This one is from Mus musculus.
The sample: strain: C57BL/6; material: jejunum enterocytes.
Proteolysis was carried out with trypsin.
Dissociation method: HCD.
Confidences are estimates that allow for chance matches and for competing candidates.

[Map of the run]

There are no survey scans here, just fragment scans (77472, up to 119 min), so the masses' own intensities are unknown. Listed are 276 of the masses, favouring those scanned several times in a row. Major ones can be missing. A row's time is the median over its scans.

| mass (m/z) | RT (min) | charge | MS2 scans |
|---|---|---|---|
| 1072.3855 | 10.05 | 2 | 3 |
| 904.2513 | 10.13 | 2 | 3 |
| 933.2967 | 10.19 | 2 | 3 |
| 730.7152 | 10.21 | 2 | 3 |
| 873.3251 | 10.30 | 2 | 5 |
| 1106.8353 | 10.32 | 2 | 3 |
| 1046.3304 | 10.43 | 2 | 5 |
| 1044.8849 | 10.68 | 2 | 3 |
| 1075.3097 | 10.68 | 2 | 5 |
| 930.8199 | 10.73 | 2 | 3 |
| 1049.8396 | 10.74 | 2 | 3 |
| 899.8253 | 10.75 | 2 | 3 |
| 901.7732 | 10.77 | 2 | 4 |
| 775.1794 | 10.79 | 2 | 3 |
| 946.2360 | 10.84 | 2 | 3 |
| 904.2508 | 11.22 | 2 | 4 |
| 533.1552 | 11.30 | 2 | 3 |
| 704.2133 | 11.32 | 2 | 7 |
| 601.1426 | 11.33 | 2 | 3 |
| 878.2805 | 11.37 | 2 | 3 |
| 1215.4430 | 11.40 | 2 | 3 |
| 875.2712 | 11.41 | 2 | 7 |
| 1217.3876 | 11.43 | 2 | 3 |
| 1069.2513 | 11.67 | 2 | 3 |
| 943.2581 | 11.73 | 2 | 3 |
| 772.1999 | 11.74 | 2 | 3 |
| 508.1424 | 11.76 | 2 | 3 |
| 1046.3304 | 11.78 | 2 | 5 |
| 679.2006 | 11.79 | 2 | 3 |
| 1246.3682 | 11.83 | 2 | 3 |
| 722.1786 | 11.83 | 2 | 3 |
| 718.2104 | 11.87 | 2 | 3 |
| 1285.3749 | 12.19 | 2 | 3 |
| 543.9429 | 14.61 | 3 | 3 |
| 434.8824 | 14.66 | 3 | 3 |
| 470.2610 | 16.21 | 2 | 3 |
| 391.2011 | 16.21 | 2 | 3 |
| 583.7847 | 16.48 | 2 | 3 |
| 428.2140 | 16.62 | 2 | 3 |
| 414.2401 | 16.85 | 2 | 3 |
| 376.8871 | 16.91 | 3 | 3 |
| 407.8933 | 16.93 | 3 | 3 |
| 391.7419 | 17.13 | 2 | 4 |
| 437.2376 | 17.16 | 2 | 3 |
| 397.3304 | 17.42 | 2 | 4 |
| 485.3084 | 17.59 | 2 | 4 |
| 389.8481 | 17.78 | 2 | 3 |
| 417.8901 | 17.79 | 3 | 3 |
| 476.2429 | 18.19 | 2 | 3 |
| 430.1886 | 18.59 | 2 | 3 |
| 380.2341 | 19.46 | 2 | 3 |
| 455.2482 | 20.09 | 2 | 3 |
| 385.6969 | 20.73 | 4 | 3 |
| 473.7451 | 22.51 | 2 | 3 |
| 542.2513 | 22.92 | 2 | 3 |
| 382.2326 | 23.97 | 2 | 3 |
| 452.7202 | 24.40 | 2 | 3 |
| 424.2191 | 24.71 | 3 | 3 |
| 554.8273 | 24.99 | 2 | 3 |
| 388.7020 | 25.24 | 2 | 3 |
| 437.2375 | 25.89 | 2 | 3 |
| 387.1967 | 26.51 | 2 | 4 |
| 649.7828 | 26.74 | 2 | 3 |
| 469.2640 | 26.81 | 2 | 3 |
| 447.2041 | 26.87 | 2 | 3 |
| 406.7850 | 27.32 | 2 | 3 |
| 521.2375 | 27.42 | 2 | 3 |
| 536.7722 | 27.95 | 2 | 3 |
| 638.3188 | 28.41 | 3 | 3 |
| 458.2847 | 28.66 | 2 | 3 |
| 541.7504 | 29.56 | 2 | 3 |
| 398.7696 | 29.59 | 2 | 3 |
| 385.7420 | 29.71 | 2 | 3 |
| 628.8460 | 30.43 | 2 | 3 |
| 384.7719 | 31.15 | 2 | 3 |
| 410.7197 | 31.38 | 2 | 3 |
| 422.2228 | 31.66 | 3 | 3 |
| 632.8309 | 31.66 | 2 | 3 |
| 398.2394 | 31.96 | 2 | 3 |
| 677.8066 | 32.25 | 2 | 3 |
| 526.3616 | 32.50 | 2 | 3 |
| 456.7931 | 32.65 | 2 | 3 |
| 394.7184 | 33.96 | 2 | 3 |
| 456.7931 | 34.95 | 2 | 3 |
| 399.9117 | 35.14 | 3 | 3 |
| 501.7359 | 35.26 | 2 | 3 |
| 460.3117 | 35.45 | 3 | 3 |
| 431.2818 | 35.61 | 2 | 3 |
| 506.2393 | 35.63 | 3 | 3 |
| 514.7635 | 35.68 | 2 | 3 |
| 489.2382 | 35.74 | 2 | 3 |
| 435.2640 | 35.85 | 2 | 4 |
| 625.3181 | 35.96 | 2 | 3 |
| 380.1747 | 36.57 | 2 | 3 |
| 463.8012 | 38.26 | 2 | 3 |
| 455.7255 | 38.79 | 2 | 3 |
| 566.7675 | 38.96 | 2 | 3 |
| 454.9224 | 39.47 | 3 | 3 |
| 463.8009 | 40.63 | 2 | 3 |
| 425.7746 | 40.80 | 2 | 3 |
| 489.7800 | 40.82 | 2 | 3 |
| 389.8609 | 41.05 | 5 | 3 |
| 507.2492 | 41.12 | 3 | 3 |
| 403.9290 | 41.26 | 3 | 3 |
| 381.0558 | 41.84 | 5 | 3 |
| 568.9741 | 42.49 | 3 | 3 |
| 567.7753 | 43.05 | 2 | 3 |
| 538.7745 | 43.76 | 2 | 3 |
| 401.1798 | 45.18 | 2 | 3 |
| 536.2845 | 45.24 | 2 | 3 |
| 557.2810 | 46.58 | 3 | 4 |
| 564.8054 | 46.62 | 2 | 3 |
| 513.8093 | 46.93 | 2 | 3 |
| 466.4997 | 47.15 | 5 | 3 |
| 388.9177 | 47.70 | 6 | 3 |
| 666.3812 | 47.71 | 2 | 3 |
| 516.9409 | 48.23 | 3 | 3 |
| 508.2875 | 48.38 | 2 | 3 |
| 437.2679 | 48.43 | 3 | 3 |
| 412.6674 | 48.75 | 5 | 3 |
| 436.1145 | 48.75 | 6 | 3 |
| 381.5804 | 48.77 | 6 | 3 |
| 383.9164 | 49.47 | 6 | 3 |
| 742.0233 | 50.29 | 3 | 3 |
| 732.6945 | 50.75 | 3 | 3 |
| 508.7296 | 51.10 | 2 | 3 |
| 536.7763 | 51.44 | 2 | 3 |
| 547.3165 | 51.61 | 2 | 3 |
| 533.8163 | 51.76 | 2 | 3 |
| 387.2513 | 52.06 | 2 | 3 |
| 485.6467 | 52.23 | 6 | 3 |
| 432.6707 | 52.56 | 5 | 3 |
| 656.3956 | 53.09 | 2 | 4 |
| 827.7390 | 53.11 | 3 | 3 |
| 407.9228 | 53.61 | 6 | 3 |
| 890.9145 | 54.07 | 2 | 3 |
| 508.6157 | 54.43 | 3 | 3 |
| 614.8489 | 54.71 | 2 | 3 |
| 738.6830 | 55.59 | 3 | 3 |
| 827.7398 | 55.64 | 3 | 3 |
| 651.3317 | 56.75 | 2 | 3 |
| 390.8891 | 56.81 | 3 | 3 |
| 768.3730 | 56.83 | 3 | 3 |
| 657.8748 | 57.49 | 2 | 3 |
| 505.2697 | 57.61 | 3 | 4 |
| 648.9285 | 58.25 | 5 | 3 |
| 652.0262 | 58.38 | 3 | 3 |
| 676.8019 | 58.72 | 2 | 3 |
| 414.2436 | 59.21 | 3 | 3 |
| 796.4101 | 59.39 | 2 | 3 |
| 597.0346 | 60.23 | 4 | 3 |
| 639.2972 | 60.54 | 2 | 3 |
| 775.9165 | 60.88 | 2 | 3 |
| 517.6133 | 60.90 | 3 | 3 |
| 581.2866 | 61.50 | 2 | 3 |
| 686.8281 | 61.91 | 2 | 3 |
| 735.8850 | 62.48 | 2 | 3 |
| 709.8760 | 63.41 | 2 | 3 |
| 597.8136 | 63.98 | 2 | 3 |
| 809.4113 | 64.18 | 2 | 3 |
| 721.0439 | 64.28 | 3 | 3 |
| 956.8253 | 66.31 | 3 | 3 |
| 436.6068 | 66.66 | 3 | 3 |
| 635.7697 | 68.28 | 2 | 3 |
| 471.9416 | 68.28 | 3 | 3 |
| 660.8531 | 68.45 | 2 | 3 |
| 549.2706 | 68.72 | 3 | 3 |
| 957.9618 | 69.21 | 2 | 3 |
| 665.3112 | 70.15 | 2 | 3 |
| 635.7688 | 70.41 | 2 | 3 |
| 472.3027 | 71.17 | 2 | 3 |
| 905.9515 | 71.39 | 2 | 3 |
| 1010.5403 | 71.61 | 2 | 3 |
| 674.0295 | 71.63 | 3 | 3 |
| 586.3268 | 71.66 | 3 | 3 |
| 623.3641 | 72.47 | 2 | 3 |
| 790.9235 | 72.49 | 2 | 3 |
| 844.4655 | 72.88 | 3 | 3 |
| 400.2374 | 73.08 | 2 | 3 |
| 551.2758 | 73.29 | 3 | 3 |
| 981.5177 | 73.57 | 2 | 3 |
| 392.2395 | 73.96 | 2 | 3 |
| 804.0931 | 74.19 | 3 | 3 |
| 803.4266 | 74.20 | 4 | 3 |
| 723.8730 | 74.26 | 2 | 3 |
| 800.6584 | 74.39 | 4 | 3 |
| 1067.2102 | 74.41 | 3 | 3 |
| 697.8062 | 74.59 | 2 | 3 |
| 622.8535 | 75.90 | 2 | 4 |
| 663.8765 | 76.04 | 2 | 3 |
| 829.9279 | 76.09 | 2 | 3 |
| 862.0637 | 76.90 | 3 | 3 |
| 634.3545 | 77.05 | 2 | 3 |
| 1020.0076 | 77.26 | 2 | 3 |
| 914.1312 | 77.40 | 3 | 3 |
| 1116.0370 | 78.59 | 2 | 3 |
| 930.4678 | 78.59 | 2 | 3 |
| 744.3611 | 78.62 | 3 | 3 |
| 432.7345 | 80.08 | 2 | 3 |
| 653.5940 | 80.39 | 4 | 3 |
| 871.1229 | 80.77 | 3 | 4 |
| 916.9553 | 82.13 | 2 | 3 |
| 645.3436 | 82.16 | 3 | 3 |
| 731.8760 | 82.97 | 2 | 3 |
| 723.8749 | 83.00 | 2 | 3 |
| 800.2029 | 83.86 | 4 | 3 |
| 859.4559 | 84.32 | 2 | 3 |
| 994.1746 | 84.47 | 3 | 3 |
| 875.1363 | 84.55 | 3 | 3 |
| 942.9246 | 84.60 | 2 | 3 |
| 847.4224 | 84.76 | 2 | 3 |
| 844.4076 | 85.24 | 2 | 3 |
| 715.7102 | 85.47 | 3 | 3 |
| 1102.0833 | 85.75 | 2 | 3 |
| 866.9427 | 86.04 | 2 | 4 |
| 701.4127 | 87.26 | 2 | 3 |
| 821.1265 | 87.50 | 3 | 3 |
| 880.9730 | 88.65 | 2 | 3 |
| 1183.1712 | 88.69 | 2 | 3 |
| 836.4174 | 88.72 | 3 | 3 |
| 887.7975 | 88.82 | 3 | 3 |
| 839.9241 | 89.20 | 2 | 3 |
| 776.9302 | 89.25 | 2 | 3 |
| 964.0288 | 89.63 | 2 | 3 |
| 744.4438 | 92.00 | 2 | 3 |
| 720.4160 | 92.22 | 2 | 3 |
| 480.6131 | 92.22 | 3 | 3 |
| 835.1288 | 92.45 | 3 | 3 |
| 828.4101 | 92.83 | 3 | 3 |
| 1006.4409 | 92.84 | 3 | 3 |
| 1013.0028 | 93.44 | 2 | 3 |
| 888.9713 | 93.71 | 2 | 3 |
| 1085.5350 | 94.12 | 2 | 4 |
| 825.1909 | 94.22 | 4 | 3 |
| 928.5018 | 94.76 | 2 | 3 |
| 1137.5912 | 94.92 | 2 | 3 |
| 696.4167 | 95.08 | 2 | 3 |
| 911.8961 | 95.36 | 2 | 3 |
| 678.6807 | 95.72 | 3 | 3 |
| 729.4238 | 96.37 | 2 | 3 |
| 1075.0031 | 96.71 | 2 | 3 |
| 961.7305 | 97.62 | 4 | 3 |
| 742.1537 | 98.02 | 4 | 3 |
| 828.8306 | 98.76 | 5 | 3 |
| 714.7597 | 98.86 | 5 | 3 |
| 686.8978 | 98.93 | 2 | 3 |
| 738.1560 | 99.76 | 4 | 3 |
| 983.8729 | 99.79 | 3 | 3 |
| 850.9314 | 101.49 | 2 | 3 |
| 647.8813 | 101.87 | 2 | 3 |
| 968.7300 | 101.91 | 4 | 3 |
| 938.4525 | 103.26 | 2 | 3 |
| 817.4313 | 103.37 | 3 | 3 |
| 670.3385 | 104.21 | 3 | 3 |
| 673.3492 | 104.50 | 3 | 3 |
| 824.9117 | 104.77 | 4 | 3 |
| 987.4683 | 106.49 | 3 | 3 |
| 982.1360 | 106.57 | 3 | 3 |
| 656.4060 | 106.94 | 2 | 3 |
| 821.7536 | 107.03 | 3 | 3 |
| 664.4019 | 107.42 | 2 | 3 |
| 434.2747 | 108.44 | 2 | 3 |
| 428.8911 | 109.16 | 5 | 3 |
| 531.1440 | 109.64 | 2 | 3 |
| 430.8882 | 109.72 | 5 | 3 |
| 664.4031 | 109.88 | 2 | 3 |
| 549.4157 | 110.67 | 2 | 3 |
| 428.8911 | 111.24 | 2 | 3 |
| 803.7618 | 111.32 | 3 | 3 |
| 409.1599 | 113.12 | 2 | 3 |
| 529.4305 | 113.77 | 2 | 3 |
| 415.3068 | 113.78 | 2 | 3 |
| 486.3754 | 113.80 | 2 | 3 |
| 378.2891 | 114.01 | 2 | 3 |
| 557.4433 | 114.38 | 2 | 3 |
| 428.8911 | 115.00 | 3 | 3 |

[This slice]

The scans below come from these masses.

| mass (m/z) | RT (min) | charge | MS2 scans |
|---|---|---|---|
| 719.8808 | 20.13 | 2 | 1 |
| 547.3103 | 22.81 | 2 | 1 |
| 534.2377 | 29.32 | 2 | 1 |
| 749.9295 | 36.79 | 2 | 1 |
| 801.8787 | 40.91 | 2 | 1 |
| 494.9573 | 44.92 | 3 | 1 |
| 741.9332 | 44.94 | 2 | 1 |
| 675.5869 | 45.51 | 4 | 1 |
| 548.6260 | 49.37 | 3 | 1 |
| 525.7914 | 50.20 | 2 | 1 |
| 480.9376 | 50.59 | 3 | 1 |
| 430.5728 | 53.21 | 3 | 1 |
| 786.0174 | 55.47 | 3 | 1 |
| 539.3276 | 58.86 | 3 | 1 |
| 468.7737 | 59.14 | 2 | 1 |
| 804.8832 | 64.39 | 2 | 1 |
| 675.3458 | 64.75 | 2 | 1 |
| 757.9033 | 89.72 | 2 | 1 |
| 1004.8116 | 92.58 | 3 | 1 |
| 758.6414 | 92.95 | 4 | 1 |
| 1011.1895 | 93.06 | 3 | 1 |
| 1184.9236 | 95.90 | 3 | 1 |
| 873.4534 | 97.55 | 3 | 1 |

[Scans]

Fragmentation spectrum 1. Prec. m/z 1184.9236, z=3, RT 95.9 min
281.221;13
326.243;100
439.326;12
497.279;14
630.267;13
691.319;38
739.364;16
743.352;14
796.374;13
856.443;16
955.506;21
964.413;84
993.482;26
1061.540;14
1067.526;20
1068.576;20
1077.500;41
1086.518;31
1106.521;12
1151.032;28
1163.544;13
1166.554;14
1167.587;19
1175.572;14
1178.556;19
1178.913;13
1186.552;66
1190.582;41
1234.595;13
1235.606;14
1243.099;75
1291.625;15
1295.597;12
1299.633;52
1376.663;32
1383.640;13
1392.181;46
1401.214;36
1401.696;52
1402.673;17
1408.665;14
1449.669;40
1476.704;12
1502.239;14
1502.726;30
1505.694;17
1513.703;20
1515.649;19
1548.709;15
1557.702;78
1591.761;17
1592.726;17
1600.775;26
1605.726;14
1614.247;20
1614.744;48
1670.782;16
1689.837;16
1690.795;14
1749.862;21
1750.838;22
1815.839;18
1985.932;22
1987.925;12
Leading candidate: VLLLSEDGQILAEADGLSTNHWLIGTDQC[Carbamidomethyl]VER (0.99)
Matched peaks: 326.24 -> b3, 439.33 -> b4, 691.32 -> y5, 955.51 -> b9, 964.41 -> y8, 993.48 -> y17^2, 1068.58 -> b10, 1077.50 -> y9, 1086.52 -> y19^2, 1151.03 -> y20^2, 1178.91 -> p-H2O^3, 1186.55 -> y21^2, 1190.58 -> y10, 1234.60 -> y22-NH3^2, 1243.10 -> y22^2, 1299.63 -> y23^2, 1376.66 -> y11, 1383.64 -> y25-NH3^2, 1392.18 -> y25^2, 1449.67 -> y26^2, 1505.69 -> y27-NH3^2, 1513.70 -> y12, 1548.71 -> y28-H2O^2, 1557.70 -> y28^2, 1605.73 -> y29-NH3^2, 1614.25 -> y29^2, 1614.74 -> y29^2+i, 1670.78 -> y30^2, 1689.84 -> b31^2, 1815.84 -> y15, 1985.93 -> y17

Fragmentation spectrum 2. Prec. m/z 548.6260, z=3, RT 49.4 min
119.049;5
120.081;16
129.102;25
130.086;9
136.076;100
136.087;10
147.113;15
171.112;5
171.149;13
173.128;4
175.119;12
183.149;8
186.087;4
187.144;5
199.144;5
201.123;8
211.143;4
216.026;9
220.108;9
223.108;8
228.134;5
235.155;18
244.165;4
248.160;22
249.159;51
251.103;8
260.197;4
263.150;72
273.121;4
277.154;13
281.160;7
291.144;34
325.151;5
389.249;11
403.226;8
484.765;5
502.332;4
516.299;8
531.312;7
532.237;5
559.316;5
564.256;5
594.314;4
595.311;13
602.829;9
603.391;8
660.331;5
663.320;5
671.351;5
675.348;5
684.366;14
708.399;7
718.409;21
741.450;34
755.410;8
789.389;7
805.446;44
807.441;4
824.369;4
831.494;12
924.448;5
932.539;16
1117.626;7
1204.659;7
Leading candidate: YLYSGQTLDTLGGKK (0.99)
Matched peaks: 129.10 -> y1-H2O, 130.09 -> y1-NH3, 136.08 -> imm Y, 147.11 -> y1, 228.13 -> internal LGG, 249.16 -> a2, 273.12 -> internal SGQ, 277.15 -> b2, 389.25 -> y4, 502.33 -> y5, 559.32 -> y11^2, 594.31 -> y12-NH3^2, 602.83 -> y12^2, 603.39 -> y6, 675.35 -> y13-H2O^2, 684.37 -> y13^2, 718.41 -> y7, 831.49 -> y8, 932.54 -> y9, 1117.63 -> y11, 1204.66 -> y12

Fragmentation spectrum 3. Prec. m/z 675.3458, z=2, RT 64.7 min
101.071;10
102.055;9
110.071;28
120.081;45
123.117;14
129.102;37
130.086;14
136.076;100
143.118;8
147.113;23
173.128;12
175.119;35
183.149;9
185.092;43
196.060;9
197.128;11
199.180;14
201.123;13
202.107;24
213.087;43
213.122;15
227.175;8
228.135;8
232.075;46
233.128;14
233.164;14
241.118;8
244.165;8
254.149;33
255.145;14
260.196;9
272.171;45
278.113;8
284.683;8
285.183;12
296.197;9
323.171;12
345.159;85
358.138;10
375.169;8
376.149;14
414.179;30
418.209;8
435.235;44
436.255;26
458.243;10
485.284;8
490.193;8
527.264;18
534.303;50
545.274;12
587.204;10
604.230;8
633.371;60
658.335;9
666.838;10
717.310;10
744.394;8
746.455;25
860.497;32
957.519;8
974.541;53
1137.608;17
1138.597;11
Leading candidate: DPYNNLVVYPR (0.99)
Matched peaks: 136.08 -> imm Y, 175.12 -> y1, 185.09 -> a2, 213.09 -> b2, 228.14 -> internal NL, 255.15 -> y2-NH3, 272.17 -> y2, 278.11 -> internal YN, 358.14 -> b3-H2O, 376.15 -> b3, 418.21 -> y3-NH3, 435.24 -> y3, 490.19 -> b4, 534.30 -> y4, 587.20 -> b5-NH3, 604.23 -> b5, 633.37 -> y5, 666.84 -> p-NH3^2, 746.46 -> y6, 860.50 -> y7, 957.52 -> y8-NH3, 974.54 -> y8, 1137.61 -> y9

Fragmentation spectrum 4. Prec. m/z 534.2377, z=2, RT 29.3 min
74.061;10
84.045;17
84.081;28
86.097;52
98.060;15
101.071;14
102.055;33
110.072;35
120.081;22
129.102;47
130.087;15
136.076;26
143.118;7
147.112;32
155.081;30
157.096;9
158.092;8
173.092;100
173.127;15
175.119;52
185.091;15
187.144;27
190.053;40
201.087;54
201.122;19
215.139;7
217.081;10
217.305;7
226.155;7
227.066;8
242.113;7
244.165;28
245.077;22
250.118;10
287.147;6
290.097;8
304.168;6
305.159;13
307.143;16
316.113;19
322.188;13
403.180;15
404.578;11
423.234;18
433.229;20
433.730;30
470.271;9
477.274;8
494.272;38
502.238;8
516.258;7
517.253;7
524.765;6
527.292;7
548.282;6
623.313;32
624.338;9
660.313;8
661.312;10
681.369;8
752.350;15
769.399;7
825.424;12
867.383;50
Leading candidate: AEDEEATFR (0.99)
Matched peaks: 74.06 -> imm T, 84.05 -> imm E-H2O, 102.06 -> imm E, 120.08 -> imm F, 158.09 -> y1-NH3, 173.09 -> a2, 175.12 -> y1, 201.09 -> b2, 305.16 -> y2-NH3, 316.11 -> b3, 322.19 -> y2, 423.23 -> y3, 494.27 -> y4, 623.31 -> y5, 752.35 -> y6, 867.38 -> y7

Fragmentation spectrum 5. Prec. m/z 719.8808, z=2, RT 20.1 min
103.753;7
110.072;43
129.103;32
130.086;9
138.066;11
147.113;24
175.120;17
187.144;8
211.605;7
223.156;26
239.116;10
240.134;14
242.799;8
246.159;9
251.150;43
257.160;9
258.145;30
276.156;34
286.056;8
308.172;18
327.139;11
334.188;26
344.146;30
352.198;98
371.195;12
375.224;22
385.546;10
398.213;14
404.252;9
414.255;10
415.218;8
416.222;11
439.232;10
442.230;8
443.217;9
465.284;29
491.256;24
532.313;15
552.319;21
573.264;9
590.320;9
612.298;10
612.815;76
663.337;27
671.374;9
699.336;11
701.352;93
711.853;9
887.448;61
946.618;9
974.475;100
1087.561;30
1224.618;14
Leading candidate: ITHLSPEEQKEK (0.99)
Matched peaks: 110.07 -> imm H, 129.10 -> y1-H2O, 130.09 -> y1-NH3, 147.11 -> y1, 187.14 -> a2, 223.16 -> internal HL-CO, 239.12 -> internal TH, 251.15 -> internal HL, 257.16 -> internal QK, 258.15 -> y2-H2O, 276.16 -> y2, 334.19 -> b3-H2O, 352.20 -> b3, 404.25 -> y3, 439.23 -> internal THLS, 465.28 -> b4, 532.31 -> y4, 552.32 -> b5, 612.30 -> internal PEEQK, 612.82 -> y10^2, 663.34 -> y11^2, 887.45 -> y7, 974.48 -> y8, 1087.56 -> y9, 1224.62 -> y10

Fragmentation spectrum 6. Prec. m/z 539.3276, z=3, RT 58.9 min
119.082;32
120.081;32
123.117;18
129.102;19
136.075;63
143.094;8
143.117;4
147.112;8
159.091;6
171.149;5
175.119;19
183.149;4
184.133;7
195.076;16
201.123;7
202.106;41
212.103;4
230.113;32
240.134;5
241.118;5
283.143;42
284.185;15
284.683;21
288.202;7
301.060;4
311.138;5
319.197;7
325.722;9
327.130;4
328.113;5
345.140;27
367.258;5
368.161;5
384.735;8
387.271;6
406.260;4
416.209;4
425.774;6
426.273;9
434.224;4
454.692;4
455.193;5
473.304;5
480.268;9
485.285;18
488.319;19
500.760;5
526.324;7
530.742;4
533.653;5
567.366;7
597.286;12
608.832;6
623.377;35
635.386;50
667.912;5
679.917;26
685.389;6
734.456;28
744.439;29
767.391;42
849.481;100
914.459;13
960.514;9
Leading candidate: KELPLYARPIFLR (0.90)
Matched peaks: 120.08 -> imm F, 136.08 -> imm Y, 175.12 -> y1, 240.13 -> b2-H2O, 241.12 -> b2-NH3, 288.20 -> y2, 533.65 -> p-NH3^3, 623.38 -> y10^2, 679.92 -> y11^2

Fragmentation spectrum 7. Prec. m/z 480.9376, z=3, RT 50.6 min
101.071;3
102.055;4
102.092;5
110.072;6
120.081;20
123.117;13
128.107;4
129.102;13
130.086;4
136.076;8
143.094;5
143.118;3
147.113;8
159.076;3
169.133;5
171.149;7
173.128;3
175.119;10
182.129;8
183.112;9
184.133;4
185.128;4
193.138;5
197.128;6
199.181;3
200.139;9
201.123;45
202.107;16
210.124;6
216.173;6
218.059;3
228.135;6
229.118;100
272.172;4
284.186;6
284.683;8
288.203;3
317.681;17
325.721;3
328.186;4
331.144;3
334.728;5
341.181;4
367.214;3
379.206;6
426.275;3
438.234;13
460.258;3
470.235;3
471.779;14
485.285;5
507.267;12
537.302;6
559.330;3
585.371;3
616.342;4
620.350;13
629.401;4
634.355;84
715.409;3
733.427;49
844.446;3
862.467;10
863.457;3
Leading candidate: unknown

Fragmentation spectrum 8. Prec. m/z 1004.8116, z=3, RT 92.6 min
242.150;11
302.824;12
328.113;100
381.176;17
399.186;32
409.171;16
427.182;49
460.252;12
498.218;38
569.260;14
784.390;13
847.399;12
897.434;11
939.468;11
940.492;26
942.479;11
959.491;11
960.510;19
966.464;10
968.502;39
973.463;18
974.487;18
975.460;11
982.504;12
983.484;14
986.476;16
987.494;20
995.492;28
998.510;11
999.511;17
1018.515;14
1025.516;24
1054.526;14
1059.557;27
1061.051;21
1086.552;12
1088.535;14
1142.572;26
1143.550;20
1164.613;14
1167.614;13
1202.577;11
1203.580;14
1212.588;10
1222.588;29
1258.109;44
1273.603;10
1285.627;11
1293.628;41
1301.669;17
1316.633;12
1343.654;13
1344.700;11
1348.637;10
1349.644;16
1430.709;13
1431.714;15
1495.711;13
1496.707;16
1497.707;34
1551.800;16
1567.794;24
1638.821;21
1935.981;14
Leading candidate: [Delta:H(2)C(2)]-EGDVAAC[Carbamidomethyl]YANPSLAHEELGWTAALGLDR (0.90)
Matched peaks: 242.15 -> internal VAA, 328.11 -> b3, 399.19 -> a4, 409.17 -> b4-H2O, 427.18 -> b4, 460.25 -> y4, 498.22 -> b5, 569.26 -> b6, 784.39 -> y14^2, 959.49 -> y18-H2O^2, 968.50 -> y18^2, 1025.52 -> y19^2, 1059.56 -> y10, 1061.05 -> y20^2, 1142.57 -> y21^2, 1222.59 -> y22^2, 1258.11 -> y23^2, 1293.63 -> y24^2, 1301.67 -> y12, 1430.71 -> y13, 1431.71 -> y13+i, 1567.79 -> y14, 1638.82 -> y15, 1935.98 -> y18

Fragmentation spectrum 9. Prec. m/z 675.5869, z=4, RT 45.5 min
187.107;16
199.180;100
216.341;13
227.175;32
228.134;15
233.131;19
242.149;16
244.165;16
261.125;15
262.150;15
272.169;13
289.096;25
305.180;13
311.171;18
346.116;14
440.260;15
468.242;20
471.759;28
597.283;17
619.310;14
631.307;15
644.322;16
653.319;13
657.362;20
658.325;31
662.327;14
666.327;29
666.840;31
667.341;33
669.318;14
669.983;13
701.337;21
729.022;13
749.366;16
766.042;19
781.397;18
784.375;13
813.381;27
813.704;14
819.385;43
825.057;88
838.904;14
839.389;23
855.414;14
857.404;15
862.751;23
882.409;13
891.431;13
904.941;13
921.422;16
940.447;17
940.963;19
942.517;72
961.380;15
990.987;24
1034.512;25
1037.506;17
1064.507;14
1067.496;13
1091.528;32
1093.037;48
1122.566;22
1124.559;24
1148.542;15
Leading candidate: IIC[Carbamidomethyl]QGFTGKQGTFHSQQALEYGTK (0.99)
Matched peaks: 199.18 -> a2, 227.18 -> b2, 305.18 -> y3, 346.12 -> internal C[Carbamidomethyl]QG, 468.24 -> y4, 597.28 -> y5, 631.31 -> y11^2, 701.34 -> b6-H2O, 729.02 -> y20^3, 781.40 -> y7, 825.06 -> y22^3, 838.90 -> y15-H2O^2, 839.39 -> y15-NH3^2, 862.75 -> y23^3, 940.45 -> y17^2, 990.99 -> y18^2, 1037.51 -> y9, 1064.51 -> y19^2, 1093.04 -> y20^2, 1124.56 -> y10, 1148.54 -> y21-NH3^2

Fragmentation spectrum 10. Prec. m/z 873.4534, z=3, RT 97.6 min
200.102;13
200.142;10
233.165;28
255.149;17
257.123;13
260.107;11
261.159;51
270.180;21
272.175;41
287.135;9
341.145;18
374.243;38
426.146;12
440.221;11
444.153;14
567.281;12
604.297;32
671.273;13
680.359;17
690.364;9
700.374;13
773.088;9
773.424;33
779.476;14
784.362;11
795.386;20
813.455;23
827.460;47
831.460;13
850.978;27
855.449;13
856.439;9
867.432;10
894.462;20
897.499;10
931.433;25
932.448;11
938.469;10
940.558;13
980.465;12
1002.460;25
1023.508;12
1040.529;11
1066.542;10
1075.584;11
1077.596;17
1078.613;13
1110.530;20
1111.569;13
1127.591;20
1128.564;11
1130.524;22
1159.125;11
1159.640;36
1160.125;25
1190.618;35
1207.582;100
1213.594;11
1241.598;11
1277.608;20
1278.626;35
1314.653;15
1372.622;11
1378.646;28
Leading candidate: LFLIYYISAQQAPSEVDLEQYK (0.99)
Matched peaks: 233.17 -> a2, 261.16 -> b2, 287.14 -> internal SAQ, 374.24 -> b3, 440.22 -> internal IYY, 567.28 -> y4, 604.30 -> y10^2, 680.36 -> y5, 795.39 -> y6, 813.46 -> b6, 867.43 -> p-H2O^3, 894.46 -> y7, 1023.51 -> y8, 1110.53 -> y9, 1207.58 -> y10, 1278.63 -> y11

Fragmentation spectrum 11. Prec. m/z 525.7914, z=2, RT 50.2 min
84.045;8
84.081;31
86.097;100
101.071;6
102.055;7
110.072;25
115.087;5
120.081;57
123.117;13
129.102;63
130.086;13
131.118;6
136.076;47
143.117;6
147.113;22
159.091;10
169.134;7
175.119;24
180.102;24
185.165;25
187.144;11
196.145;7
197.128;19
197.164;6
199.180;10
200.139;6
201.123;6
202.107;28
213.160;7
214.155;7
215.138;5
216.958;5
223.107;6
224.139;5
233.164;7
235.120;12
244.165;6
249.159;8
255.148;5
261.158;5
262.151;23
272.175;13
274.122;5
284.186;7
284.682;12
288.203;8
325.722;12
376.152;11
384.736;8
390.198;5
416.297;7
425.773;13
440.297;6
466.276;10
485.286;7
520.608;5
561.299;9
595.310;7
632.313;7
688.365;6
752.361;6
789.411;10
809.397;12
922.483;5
Leading candidate: KIGFDAIMR (0.75) / KIGFEAVMR (0.20)
More than one peptide fits the precursor and some of the fragments.
Matched peaks, taking the likeliest candidate: 84.08 -> imm K-NH3, 86.10 -> imm L/I, 120.08 -> imm F, 175.12 -> y1, 561.30 -> b5, 809.40 -> y7, 922.48 -> y8

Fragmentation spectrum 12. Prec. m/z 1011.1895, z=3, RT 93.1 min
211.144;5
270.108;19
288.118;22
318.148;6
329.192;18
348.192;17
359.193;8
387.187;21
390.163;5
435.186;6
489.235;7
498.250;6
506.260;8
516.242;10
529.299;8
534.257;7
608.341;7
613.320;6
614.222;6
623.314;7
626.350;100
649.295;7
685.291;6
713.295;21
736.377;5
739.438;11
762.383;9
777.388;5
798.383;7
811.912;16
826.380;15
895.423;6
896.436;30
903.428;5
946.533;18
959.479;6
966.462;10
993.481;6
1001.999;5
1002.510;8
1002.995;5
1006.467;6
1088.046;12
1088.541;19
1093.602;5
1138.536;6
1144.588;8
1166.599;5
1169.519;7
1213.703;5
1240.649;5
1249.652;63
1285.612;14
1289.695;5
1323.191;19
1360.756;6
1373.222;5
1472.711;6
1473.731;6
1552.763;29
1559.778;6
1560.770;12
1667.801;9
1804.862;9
Leading candidate: GTEVFPLIGSILHDPAVFQNPGEFHPGR (0.99)
Matched peaks: 211.14 -> internal PL, 270.11 -> b3-H2O, 288.12 -> b3, 329.19 -> y3, 359.19 -> a4, 387.19 -> b4, 506.26 -> a5, 516.24 -> b5-H2O, 534.26 -> b5, 613.32 -> y5, 896.44 -> y8, 959.48 -> y17^2, 1088.05 -> y20^2, 1088.54 -> y20^2+i, 1138.54 -> y10, 1144.59 -> y21^2, 1240.65 -> y23-H2O^2, 1249.65 -> y23^2, 1285.61 -> y11, 1323.19 -> y24^2, 1552.76 -> y14, 1667.80 -> y15, 1804.86 -> y16
Further peaks fit a co-eluting peptide: ALYLSDNDFEILPPDIGK, 2+, precursor 1010.52. Ions: 348.19 -> b3, 529.30 -> y5, 626.35 -> y6, 739.44 -> y7

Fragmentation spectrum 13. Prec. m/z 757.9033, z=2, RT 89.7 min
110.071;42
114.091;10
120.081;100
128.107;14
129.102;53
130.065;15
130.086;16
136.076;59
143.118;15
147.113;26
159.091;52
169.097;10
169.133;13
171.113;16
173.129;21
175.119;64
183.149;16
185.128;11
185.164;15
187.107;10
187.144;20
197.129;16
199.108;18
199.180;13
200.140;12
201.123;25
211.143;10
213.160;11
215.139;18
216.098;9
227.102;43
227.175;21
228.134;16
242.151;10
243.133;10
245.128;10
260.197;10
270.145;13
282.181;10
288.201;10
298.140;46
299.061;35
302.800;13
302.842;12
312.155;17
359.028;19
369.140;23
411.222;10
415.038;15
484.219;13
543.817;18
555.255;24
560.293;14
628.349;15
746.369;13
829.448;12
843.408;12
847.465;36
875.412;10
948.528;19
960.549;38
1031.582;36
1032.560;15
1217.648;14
Leading candidate: [Delta:H(2)C(2)]-EAAWAISNLTISGR (0.40)
Matched peaks: 159.09 -> imm W, 175.12 -> y1, 199.11 -> a2, 227.10 -> b2, 270.15 -> a3, 298.14 -> b3, 484.22 -> b4, 555.26 -> b5, 829.45 -> y8-H2O, 847.47 -> y8, 960.55 -> y9, 1031.58 -> y10

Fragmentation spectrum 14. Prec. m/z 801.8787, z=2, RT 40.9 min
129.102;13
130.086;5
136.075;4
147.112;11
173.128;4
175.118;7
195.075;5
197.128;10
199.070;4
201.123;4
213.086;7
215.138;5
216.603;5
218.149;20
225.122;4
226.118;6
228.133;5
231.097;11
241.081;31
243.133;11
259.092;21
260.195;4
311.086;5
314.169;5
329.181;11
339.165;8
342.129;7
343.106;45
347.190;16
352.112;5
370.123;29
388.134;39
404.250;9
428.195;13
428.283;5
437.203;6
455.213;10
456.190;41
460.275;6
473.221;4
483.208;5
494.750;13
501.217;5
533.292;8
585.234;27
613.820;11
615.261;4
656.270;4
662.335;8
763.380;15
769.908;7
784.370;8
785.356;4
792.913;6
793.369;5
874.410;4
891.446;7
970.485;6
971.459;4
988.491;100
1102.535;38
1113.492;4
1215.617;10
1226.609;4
Leading candidate: EEEINPQTEEGSIK (0.99)
Matched peaks: 129.10 -> y1-H2O, 130.09 -> y1-NH3, 147.11 -> y1, 173.13 -> internal SI-CO, 201.12 -> internal SI, 215.14 -> internal EI-CO, 225.12 -> internal EI-H2O, 226.12 -> internal PQ, 228.13 -> internal IN, 231.10 -> a2, 241.08 -> b2-H2O, 243.13 -> internal EI, 259.09 -> b2, 260.20 -> y2, 370.12 -> b3-H2O, 388.13 -> b3, 404.25 -> y4, 473.22 -> a4, 483.21 -> b4-H2O, 494.75 -> y9^2, 501.22 -> b4, 533.29 -> y5, 615.26 -> b5, 662.34 -> y6, 763.38 -> y7, 793.37 -> p-NH3^2, 874.41 -> y8-NH3, 891.45 -> y8, 970.49 -> y9-H2O, 971.46 -> y9-NH3, 988.49 -> y9, 1102.54 -> y10, 1215.62 -> y11

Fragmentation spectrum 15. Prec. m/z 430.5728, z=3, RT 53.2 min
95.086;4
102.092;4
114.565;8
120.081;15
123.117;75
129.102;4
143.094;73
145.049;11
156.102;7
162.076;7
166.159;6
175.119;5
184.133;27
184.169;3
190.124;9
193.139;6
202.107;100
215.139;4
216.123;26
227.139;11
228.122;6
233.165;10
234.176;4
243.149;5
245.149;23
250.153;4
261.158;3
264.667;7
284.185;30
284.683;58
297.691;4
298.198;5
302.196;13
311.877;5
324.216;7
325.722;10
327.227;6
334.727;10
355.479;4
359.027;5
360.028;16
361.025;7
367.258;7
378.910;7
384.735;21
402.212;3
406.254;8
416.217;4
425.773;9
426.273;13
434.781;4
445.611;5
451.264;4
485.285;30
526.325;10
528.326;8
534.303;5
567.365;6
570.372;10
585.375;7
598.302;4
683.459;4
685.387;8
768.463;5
Leading candidate: GC[Carbamidomethyl]EIFIGKLPR (0.90)
Matched peaks: 120.08 -> imm F, 175.12 -> y1, 528.33 -> y9-NH3^2, 570.37 -> y5, 683.46 -> y6

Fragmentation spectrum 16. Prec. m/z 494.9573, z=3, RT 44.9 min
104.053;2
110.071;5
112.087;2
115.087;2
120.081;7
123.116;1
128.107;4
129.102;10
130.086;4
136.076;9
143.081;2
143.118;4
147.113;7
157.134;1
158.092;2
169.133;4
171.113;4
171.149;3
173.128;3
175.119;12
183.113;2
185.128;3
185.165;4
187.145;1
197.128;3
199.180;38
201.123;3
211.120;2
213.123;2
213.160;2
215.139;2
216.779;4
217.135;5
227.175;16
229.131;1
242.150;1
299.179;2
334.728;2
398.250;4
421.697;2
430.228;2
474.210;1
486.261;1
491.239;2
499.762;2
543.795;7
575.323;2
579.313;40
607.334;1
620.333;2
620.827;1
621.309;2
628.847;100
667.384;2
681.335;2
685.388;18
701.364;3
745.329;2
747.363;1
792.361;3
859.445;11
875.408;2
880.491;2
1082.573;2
Leading candidate: LLVAARPTAVNMAR (0.99)
Matched peaks: 104.05 -> imm M, 112.09 -> imm R-NH3, 115.09 -> internal AA-CO, 143.08 -> internal AA, 143.12 -> internal VA-CO, 158.09 -> y1-NH3, 171.11 -> internal VA, 175.12 -> y1, 185.17 -> internal LV-CO, 199.18 -> a2, 213.16 -> internal LV, 227.18 -> b2, 229.13 -> y2-NH3, 242.15 -> internal VAA, 398.25 -> internal VAAR, 430.23 -> y8^2, 474.21 -> y4-NH3, 491.24 -> y4, 499.76 -> y9-NH3^2, 543.80 -> y10^2, 579.31 -> y11^2, 620.33 -> y12-NH3^2, 628.85 -> y12^2, 685.39 -> y13^2, 859.45 -> y8

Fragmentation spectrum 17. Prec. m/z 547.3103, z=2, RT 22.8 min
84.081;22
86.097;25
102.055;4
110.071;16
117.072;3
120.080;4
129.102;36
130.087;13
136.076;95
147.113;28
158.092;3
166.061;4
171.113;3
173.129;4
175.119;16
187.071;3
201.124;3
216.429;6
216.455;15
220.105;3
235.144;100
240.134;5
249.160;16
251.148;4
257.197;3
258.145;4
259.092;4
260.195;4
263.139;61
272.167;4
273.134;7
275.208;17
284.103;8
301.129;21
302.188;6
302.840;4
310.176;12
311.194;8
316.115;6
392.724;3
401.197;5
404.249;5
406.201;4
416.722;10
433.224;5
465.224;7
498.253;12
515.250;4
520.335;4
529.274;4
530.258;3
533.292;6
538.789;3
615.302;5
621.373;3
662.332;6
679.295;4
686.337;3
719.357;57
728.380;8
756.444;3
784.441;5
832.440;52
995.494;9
Leading candidate: RILHTYYK (0.90)
Matched peaks: 84.08 -> imm K-NH3, 86.10 -> imm L/I, 110.07 -> imm H, 129.10 -> y1-H2O, 130.09 -> y1-NH3, 136.08 -> imm Y, 147.11 -> y1, 302.19 -> b5-H2O^2, 310.18 -> y2, 311.19 -> b5^2, 392.72 -> b6^2, 520.34 -> b4, 538.79 -> p-NH3^2, 621.37 -> b5, 784.44 -> b6
Further peaks fit a co-eluting peptide: VYIGEEEKK, 2+, precursor 547.79. Ions: 263.14 -> b2, 275.21 -> y2, 404.25 -> y3, 533.29 -> y4, 662.33 -> y5, 719.36 -> y6, 832.44 -> y7

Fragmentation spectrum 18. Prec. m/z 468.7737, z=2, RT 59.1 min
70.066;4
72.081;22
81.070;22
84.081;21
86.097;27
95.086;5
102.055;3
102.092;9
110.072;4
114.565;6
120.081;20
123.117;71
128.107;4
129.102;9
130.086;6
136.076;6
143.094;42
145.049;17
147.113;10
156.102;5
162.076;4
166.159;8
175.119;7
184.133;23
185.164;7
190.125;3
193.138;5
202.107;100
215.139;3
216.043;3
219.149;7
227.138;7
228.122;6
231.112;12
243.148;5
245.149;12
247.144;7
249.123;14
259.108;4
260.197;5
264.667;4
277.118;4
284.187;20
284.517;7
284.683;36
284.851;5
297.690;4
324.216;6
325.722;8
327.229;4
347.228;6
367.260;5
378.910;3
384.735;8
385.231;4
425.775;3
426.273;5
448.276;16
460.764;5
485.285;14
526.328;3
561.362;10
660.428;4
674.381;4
Leading candidate: EFVITSLK (0.99)
Matched peaks: 72.08 -> imm V, 84.08 -> imm K-NH3, 86.10 -> imm L/I, 102.06 -> a1, 120.08 -> imm F, 129.10 -> y1-H2O, 130.09 -> y1-NH3, 147.11 -> y1, 249.12 -> a2, 259.11 -> b2-H2O, 260.20 -> y2, 277.12 -> b2, 347.23 -> y3, 448.28 -> y4, 561.36 -> y5, 660.43 -> y6

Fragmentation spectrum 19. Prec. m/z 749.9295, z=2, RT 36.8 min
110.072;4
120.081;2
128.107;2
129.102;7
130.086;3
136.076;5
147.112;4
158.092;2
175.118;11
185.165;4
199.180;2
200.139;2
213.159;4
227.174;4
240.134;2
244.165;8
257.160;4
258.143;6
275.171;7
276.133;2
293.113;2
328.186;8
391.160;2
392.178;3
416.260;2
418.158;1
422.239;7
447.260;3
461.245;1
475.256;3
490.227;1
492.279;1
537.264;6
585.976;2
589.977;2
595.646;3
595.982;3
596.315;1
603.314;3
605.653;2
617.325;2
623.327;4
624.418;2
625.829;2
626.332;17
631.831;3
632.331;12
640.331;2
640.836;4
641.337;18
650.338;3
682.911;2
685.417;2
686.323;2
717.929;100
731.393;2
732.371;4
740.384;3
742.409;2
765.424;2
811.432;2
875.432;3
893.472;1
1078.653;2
Relative to scan 16, this peptide measures about 15.99 Da heavier. Recurring here: scan 16's b2 and y1. Shifted by that mass: that scan's y8 to 875.43.
Leading candidate: LLVAARPTAVNM[Oxidation]AR (0.60)
Matched peaks: 158.09 -> y1-NH3, 175.12 -> y1, 199.18 -> a2, 227.17 -> b2, 624.42 -> b6, 717.93 -> p-CH4SO^2, 875.43 -> y8

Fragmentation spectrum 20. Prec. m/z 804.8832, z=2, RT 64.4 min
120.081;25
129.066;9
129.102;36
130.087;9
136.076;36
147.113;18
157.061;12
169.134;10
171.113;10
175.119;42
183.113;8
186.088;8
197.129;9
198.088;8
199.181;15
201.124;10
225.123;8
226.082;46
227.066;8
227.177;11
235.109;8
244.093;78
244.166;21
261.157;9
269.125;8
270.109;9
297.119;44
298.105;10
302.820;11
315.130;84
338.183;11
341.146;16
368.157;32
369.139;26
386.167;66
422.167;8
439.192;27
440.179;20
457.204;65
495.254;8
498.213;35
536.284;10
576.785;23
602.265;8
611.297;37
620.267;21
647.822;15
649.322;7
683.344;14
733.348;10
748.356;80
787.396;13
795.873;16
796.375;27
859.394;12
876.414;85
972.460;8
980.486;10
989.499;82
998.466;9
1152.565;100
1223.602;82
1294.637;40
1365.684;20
Leading candidate: [Acetyl]-SNAAAYLQHLC[Carbamidomethyl]YR (0.70)
Matched peaks: 136.08 -> imm Y, 175.12 -> y1, 186.09 -> internal NA, 226.08 -> b2-H2O, 227.07 -> b2-NH3, 235.11 -> internal AY, 244.09 -> b2, 297.12 -> b3-H2O, 298.11 -> b3-NH3, 315.13 -> b3, 338.18 -> y2, 368.16 -> b4-H2O, 369.14 -> b4-NH3, 386.17 -> b4, 439.19 -> b5-H2O, 440.18 -> b5-NH3, 457.20 -> b5, 495.25 -> y7^2, 498.21 -> y3, 576.79 -> y8^2, 611.30 -> y4, 620.27 -> b6, 647.82 -> y10^2, 683.34 -> y11^2, 733.35 -> b7, 748.36 -> y5, 795.87 -> p-H2O^2, 796.38 -> p-NH3^2, 859.39 -> y6-NH3, 876.41 -> y6, 989.50 -> y7, 998.47 -> b9, 1152.57 -> y8, 1223.60 -> y9, 1294.64 -> y10, 1365.68 -> y11

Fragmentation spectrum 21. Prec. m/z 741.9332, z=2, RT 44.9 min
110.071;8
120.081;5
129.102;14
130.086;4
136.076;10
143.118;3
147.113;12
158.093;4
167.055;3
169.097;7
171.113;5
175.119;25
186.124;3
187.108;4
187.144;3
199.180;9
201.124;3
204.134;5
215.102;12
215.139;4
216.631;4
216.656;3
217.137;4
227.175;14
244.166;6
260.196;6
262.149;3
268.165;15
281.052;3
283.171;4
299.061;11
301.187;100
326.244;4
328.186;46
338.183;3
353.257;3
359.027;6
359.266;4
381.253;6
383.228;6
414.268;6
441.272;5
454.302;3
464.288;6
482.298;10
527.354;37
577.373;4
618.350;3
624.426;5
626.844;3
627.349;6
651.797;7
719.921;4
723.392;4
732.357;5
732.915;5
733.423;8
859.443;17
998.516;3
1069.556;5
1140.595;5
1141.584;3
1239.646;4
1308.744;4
The same neutral mass as scan 16, in a different charge state and at about the same time. Recurring here: scan 16's b2, y1 and y8.
Leading candidate: LLVAARPTAVNMAR (0.90)
Matched peaks: 158.09 -> y1-NH3, 175.12 -> y1, 199.18 -> a2, 227.18 -> b2, 326.24 -> b3, 733.42 -> p-NH3^2, 859.44 -> y8, 998.52 -> y9-NH3, 1069.56 -> y10-NH3, 1140.60 -> y11-NH3, 1308.74 -> b13

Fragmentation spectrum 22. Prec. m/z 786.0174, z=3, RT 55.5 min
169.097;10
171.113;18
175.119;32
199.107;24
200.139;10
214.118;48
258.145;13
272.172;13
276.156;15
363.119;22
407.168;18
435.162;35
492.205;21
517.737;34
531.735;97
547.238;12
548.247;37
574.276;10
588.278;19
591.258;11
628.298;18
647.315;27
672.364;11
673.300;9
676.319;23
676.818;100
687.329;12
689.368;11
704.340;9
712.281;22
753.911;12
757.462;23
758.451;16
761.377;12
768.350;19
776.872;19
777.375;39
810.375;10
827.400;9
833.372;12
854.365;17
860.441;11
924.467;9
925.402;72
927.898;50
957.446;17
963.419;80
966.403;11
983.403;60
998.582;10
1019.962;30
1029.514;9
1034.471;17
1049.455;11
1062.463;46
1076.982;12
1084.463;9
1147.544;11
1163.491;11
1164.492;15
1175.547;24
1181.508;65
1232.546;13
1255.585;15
Leading candidate: unidentified

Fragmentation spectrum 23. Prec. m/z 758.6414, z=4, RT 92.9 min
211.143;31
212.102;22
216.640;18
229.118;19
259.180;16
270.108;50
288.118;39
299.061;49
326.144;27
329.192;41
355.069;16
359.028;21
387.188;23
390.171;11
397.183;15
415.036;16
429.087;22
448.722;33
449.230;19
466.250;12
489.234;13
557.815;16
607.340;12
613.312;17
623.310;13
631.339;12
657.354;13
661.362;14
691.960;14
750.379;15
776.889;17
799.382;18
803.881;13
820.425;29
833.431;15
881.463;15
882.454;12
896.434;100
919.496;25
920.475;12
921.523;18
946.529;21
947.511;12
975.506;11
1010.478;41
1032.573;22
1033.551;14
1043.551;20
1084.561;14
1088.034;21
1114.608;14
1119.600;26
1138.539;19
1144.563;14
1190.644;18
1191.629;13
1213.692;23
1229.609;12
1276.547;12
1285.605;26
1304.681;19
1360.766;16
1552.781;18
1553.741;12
The same neutral mass as scan 12, at another charge and at about the same time. Recurring here: scan 12's y3, y5, y8, y10, y11, y14, y20^2 and y21^2.
Leading candidate: GTEVFPLIGSILHDPAVFQNPGEFHPGR (0.99)
Matched peaks: 211.14 -> internal PL, 212.10 -> internal NP, 229.12 -> internal EV, 270.11 -> b3-H2O, 288.12 -> b3, 329.19 -> y3, 387.19 -> b4, 397.18 -> internal QNPG, 448.72 -> y8^2, 449.23 -> y4-NH3, 466.25 -> y4, 613.31 -> y5, 776.89 -> y14^2, 799.38 -> y7, 833.43 -> y23^3, 882.45 -> y24^3, 896.43 -> y8, 947.51 -> b18^2, 1010.48 -> y9, 1088.03 -> y20^2, 1114.61 -> b11, 1138.54 -> y10, 1144.56 -> y21^2, 1285.61 -> y11, 1552.78 -> y14

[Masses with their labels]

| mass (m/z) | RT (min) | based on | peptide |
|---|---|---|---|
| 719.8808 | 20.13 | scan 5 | ITHLSPEEQKEK |
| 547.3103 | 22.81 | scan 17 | RILHTYYK |
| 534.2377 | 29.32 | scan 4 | AEDEEATFR |
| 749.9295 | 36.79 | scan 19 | LLVAARPTAVNM[Oxidation]AR (uncertain) |
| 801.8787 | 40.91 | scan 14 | EEEINPQTEEGSIK |
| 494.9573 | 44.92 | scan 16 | LLVAARPTAVNMAR |
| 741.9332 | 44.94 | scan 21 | LLVAARPTAVNMAR |
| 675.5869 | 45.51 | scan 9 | IIC[Carbamidomethyl]QGFTGKQGTFHSQQALEYGTK |
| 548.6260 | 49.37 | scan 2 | YLYSGQTLDTLGGKK |
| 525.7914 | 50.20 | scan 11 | KIGFDAIMR (uncertain) |
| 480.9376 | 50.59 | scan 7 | unknown |
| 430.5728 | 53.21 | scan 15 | GC[Carbamidomethyl]EIFIGKLPR |
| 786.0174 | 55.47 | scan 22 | unknown |
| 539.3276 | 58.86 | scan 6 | KELPLYARPIFLR |
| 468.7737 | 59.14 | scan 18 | EFVITSLK |
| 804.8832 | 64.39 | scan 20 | [Acetyl]-SNAAAYLQHLC[Carbamidomethyl]YR (uncertain) |
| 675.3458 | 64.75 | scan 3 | DPYNNLVVYPR |
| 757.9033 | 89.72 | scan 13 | [Delta:H(2)C(2)]-EAAWAISNLTISGR (only a guess) |
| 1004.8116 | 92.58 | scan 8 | [Delta:H(2)C(2)]-EGDVAAC[Carbamidomethyl]YANPSLAHEELGWTAALGLDR |
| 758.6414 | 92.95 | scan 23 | GTEVFPLIGSILHDPAVFQNPGEFHPGR |
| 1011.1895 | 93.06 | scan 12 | GTEVFPLIGSILHDPAVFQNPGEFHPGR |
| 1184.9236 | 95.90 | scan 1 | VLLLSEDGQILAEADGLSTNHWLIGTDQC[Carbamidomethyl]VER |
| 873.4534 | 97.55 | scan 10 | LFLIYYISAQQAPSEVDLEQYK |